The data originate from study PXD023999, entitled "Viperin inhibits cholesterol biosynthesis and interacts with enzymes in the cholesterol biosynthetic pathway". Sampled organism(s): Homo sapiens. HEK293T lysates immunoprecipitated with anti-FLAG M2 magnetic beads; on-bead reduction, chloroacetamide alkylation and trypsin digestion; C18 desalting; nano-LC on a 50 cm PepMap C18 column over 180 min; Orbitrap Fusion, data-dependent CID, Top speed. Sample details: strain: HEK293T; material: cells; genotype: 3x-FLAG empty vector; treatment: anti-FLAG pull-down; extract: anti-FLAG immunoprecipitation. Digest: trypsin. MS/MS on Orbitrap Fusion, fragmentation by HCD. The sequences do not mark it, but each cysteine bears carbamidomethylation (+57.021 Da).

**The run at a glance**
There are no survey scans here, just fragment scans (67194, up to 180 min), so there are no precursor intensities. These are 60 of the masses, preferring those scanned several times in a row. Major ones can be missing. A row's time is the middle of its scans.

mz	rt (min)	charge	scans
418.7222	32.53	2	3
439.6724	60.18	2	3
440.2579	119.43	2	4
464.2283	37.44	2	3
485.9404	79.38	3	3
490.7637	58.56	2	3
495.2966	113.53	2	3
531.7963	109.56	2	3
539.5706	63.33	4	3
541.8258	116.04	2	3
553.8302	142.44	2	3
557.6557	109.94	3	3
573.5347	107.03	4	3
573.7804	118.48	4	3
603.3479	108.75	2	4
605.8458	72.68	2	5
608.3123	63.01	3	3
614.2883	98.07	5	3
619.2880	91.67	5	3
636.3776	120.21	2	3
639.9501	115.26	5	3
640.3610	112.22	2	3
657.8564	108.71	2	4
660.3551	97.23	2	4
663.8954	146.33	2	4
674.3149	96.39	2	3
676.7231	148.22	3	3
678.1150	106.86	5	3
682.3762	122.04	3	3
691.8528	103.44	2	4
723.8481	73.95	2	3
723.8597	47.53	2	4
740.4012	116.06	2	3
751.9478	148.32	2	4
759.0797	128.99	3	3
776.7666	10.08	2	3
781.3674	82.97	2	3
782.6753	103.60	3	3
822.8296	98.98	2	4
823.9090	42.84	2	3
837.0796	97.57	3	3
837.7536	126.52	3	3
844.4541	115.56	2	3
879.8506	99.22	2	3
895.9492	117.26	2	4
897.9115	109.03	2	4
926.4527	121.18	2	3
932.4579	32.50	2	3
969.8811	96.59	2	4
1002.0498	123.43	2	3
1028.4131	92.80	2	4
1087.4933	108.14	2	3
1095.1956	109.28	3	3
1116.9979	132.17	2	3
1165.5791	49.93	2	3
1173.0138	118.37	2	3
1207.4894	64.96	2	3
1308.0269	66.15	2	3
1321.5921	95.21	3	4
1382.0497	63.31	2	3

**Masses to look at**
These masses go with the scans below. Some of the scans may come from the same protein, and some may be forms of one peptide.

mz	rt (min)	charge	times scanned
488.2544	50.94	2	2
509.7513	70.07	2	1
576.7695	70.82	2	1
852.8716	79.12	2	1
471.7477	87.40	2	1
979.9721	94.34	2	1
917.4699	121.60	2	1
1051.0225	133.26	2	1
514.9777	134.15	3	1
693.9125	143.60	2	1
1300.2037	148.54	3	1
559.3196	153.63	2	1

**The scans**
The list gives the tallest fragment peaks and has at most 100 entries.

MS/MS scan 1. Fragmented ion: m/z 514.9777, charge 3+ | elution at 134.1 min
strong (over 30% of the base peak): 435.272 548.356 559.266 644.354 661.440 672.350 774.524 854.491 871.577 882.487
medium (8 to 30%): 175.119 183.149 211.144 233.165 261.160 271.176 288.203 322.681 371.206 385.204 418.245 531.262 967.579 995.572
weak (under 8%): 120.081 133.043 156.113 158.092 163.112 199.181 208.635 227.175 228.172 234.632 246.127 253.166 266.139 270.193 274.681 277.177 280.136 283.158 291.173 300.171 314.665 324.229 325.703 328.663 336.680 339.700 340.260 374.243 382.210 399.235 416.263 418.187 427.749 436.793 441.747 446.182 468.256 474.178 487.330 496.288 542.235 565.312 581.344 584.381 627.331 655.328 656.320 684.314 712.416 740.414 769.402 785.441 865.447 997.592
Matched peaks:
mz,ion
120.08,imm. F
133.04,imm. C(cam)
158.09,y1-NH3
175.12,y1
183.15,int(LP-CO)
199.18,int(LI-CO)
211.14,int(LP)
227.18,int(LI)
233.17,int(IF-CO)
253.17,b2-NH3
261.16,int(IF)
270.19,b2
271.18,y2-NH3
274.68,y4++
280.14,b4++
288.20,y2
324.23,int(LPL)
336.68,b5++
340.26,int(LII)
374.24,int(IIF)
382.21,b3-NH3
385.20,b6++
399.24,b3
418.25,y3-NH3
435.27,y3
441.75,b7++
446.18,int(REC)
487.33,int(LIIF)
542.24,b4-NH3
548.36,y4
559.27,b4
584.38,int(PLIIF)
644.35,a5
655.33,b5-NH3
661.44,y5
672.35,b5
769.40,b6
774.52,y6
854.49,a7
871.58,y7
882.49,b7
967.58,a8
995.57,b8
ID: LRECLPLIIFLR
Chance of being right: 99%
From: Small ribosomal subunit protein eS4, X isoform (RPS4X, P62701)

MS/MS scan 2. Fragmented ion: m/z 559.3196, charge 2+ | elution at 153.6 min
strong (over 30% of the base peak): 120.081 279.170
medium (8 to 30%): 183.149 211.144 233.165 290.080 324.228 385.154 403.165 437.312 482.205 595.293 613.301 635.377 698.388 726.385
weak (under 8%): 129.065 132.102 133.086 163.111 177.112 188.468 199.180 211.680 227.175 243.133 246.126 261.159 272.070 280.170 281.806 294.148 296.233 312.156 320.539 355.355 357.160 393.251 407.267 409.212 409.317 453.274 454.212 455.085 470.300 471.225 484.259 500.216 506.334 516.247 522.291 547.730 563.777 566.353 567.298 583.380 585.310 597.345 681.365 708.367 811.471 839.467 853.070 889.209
Matched peaks:
mz,ion
120.08,imm. F
132.10,y1
183.15,int(LP-CO)
199.18,int(LI-CO)
211.14,int(LP)
227.18,int(LI)
261.16,y2-H2O
272.07,b2-H2O
279.17,y2
290.08,b2
324.23,int(LPL)
385.15,b3-H2O
403.17,b3
437.31,int(LPLI)
482.21,b4-H2O
484.26,int(CLPL)
500.22,b4
585.31,a5
595.29,b5-H2O
613.30,b5
698.39,a6
726.39,b6
811.47,a7
839.47,b7
ID: ECLPLIIFL
Chance of being right: 99%
From: Small ribosomal subunit protein eS4, X isoform (RPS4X, P62701)

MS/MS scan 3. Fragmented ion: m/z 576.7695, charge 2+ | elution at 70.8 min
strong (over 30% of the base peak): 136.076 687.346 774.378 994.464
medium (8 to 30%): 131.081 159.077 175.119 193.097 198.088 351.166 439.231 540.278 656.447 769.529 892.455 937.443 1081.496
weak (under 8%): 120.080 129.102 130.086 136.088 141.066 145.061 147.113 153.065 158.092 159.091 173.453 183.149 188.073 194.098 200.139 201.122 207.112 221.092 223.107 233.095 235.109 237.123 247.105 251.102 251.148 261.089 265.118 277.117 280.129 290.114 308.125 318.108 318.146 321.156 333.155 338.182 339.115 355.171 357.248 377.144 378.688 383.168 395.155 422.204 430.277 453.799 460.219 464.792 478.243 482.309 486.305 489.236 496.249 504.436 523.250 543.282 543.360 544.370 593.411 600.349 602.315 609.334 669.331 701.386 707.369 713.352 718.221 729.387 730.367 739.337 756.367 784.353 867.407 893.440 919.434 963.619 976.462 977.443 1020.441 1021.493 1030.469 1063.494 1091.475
Matched peaks:
mz,ion
136.08,imm. Y
158.09,y1-NH3
175.12,y1
233.10,a2
261.09,b2
486.31,y4
600.35,y5
729.39,y6
892.46,y7
1021.49,y8
ID: MEYENPITR
Chance of being right: 99%
From: DNA excision repair protein ERCC-6-like (ERCC6L, Q2NKX8)

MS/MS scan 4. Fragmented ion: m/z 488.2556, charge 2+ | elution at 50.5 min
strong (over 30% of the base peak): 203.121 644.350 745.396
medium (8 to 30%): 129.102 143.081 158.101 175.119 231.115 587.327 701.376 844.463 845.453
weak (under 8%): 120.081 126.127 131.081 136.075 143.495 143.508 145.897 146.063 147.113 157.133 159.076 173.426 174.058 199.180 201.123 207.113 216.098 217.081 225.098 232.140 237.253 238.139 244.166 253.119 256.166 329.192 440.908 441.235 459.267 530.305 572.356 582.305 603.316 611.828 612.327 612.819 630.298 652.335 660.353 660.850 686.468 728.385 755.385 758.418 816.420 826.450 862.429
Matched peaks:
mz,ion
131.08,int(TG-CO)
159.08,int(TG)
175.12,y1
201.12,int(VT)
203.12,a2
216.10,int(TGG)
231.12,b2
232.14,y2
459.27,y4
530.31,y5
587.33,y6
644.35,y7
745.40,y8
826.45,y9-H2O
844.46,y9
ID: MVTGGANLGR
Chance of being right: 99%
From: Small ribosomal subunit protein eS4, X isoform (RPS4X, P62701)

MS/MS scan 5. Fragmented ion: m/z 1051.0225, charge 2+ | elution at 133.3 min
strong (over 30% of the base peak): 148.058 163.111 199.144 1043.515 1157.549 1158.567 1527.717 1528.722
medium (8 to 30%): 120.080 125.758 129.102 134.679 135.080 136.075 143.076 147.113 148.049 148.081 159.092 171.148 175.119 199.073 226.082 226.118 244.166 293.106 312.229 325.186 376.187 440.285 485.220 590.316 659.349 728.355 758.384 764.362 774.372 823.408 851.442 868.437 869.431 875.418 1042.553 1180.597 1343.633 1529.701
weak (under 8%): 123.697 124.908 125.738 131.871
Matched peaks:
mz,ion
120.08,imm. F
159.09,imm. W
171.15,a2
175.12,y1
199.14,b2
312.23,b3
376.19,int(IFD)
659.35,y6
764.36,y14++
774.37,y7
875.42,y8
1043.52,y10
1157.55,y11
1343.63,y12
1527.72,y14
1528.72,y14 isotope
ID: VVIFDPSWNPATDAQAVDR
Chance of being right: 99%
From: DNA excision repair protein ERCC-6-like (ERCC6L, Q2NKX8)

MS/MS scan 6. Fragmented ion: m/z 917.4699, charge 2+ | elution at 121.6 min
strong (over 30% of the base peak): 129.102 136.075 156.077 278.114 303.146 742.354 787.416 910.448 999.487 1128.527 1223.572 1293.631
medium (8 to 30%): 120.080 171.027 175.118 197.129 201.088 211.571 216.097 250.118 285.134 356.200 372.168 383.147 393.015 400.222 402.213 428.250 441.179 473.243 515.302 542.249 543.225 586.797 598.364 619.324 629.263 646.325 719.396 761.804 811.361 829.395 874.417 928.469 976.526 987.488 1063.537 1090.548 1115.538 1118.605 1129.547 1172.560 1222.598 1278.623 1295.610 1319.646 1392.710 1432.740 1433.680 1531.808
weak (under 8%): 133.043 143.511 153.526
Matched peaks:
mz,ion
120.08,imm. F
133.04,imm. C(cam)
156.08,y1
285.13,y2-H2O
303.15,y2
400.22,int(TGLQ)
402.21,y3
428.25,b4
515.30,y4
586.80,b11++
719.40,y6
874.42,b8
987.49,b9
1115.54,b10
1118.61,y10
1172.56,b11
1278.62,y11
1319.65,b12
1432.74,b13
1531.81,b14
ID: KLADQCTGLQGFLVFH
Chance of being right: 99%
From: Tubulin alpha-1B chain (TUBA1B, P68363) (or a close relative)

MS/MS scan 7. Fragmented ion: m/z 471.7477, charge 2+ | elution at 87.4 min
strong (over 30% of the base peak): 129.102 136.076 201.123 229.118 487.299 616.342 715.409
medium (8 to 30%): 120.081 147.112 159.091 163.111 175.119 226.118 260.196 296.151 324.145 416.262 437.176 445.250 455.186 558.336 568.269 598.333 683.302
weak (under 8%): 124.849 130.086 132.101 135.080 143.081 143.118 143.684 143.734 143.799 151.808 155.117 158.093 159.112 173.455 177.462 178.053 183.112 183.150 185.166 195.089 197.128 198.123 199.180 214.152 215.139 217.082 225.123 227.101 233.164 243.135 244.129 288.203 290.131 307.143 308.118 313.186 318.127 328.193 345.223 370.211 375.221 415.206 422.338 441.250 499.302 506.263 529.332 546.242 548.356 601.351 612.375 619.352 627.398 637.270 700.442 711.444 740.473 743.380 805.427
Matched peaks:
mz,ion
132.10,y1
159.09,imm. W
260.20,y2
296.15,a2
324.15,b2
375.22,y3
437.18,b3-H2O
455.19,b3
568.27,b4
619.35,y5
683.30,b5
805.43,y6
ID: HWMLDKL
Chance of being right: 80%
From: Small ribosomal subunit protein eS4, X isoform (RPS4X, P62701) (or a close relative), if the peptide is right

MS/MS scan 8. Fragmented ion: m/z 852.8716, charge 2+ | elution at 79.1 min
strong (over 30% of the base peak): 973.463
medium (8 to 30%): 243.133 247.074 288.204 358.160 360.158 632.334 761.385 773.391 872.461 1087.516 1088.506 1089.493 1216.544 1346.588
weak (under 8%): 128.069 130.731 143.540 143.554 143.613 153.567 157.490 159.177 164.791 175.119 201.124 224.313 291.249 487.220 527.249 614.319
Matched peaks:
mz,ion
175.12,y1
243.13,int(LE)
247.07,b2
288.20,y2
358.16,int(DLE)
360.16,b3
614.32,y5-H2O
632.33,y5
761.39,y6
973.46,y8
1087.52,y9
1216.54,y10
ID: MDLEENPDEQSEIR
Chance of being right: 99%
From: Zinc finger and BTB domain-containing protein 1 (ZBTB1, Q9Y2K1)

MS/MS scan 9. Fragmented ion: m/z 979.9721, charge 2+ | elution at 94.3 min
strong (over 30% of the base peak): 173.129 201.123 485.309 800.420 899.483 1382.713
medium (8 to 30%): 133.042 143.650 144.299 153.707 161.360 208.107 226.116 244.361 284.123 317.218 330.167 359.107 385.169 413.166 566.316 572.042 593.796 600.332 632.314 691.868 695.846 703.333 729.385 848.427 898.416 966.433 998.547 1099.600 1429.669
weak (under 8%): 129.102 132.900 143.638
Matched peaks:
mz,ion
129.10,y1-H2O
133.04,imm. C(cam)
173.13,a2
201.12,b2
284.12,int(PGE)
317.22,y3
330.17,b3
385.17,int(PGET)
413.17,int(AEDP)
485.31,y5
600.33,y6
691.87,y14++
729.39,y7
800.42,y8
899.48,y9
998.55,y10
1099.60,y11
1382.71,y14
ID: SLESCPGETVVAEDPAGLK
Chance of being right: 99%
From: Transcription termination factor 2 (TTF2, Q9UNY4)

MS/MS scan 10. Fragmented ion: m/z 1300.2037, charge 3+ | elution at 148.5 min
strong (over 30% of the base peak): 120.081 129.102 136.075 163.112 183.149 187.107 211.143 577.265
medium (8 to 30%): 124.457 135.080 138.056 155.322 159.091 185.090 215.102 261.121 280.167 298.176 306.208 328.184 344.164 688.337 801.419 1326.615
Matched peaks: none
ID: not identified

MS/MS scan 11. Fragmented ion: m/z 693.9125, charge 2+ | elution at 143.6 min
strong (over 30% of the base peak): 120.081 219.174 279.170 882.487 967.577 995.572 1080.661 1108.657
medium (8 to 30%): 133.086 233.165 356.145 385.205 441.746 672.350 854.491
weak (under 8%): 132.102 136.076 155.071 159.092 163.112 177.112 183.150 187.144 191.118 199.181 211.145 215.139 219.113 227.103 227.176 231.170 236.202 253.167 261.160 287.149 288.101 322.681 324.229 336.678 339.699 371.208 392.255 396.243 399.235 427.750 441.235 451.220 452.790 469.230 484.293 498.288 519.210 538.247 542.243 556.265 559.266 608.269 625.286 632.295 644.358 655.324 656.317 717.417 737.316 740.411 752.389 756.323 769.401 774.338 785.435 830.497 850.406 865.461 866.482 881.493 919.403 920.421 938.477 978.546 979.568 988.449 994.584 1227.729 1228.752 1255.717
Relative to scan 1, the neutral mass is about 156.10 Da lighter. Shared peaks include that scan's b4, b5, b5++, b6, b6++, b7, b7++ and b8. Moved by the same mass: that scan's y2 to 132.10 (y1 here), y3 to 279.17 (y2 here), y4 to 392.26 (y3 here).
Matched peaks:
mz,ion
120.08,imm. F
132.10,y1
183.15,int(LP-CO)
199.18,int(LI-CO)
211.15,int(LP)
227.18,int(LI)
253.17,b2-NH3
261.16,y2-H2O
279.17,y2
324.23,int(LPL)
336.68,b5++
385.21,b6++
392.26,y3
399.24,b3
441.75,b7++
498.29,b8++
542.24,b4-NH3
559.27,b4
644.36,a5
655.32,b5-NH3
672.35,b5
769.40,b6
854.49,a7
865.46,b7-NH3
882.49,b7
967.58,a8
978.55,b8-NH3
995.57,b8
1080.66,a9
1108.66,b9
1227.73,a10
1255.72,b10
ID: LRECLPLIIFL
Chance of being right: 99%
From: Small ribosomal subunit protein eS4, X isoform (RPS4X, P62701)

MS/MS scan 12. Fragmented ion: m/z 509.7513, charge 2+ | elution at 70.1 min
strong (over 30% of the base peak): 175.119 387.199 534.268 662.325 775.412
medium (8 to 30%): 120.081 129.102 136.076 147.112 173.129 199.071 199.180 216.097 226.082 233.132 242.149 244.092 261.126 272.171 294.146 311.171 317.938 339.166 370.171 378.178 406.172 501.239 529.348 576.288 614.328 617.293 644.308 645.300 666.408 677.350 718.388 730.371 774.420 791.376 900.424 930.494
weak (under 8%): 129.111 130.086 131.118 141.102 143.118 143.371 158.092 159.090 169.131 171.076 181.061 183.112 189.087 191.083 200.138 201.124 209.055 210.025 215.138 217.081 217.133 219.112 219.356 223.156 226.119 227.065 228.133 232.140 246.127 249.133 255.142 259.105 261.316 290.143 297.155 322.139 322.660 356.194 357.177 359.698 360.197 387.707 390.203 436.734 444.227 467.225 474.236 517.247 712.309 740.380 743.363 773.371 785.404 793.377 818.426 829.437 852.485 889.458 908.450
Matched peaks:
mz,ion
120.08,imm. F
158.09,y1-NH3
175.12,y1
200.14,int(NL-CO)
216.10,a2
226.08,b2-H2O
227.07,b2-NH3
228.13,int(NL)
242.15,int(LQ)
244.09,b2
290.14,y2
322.66,y5-H2O++
339.17,b3-H2O
356.19,int(NLQ)
357.18,b3
370.17,y3-NH3
387.20,y3
467.23,b4-H2O
501.24,parent-NH3++
534.27,y4
645.30,y5-NH3
662.33,y5
775.41,y6
889.46,y7
ID: ENLQFPDR
Chance of being right: 99%
From: Transcription termination factor 2 (TTF2, Q9UNY4)

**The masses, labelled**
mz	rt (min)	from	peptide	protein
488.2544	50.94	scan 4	MVTGGANLGR	RPS4X
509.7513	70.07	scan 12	ENLQFPDR	TTF2
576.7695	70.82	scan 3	MEYENPITR	ERCC6L
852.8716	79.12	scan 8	MDLEENPDEQSEIR	ZBTB1
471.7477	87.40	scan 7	HWMLDKL (uncertain)	RPS4X (or a close relative), if the peptide is right
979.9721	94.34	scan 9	SLESCPGETVVAEDPAGLK	TTF2
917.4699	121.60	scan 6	KLADQCTGLQGFLVFH	TUBA1B (or a close relative)
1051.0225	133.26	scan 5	VVIFDPSWNPATDAQAVDR	ERCC6L
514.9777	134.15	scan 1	LRECLPLIIFLR	RPS4X
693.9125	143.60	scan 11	LRECLPLIIFL	RPS4X
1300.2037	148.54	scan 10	unassigned	-
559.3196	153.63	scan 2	ECLPLIIFL	RPS4X

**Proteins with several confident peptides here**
- Scans 1, 2, 4 and 11: 4 peptides of Small ribosomal subunit protein eS4, X isoform (RPS4X, P62701). These scans cover residues 38-49 and 182-191 of its 263 residues. Scan 7 may belong here too.
- Scans 3 and 5: 2 peptides of DNA excision repair protein ERCC-6-like (ERCC6L, Q2NKX8). These scans cover residues 288-296 and 551-569 of its 1250 residues.
- Scans 9 and 12: 2 peptides of Transcription termination factor 2 (TTF2, Q9UNY4). These scans cover residues 382-389 and 549-567 of its 1162 residues.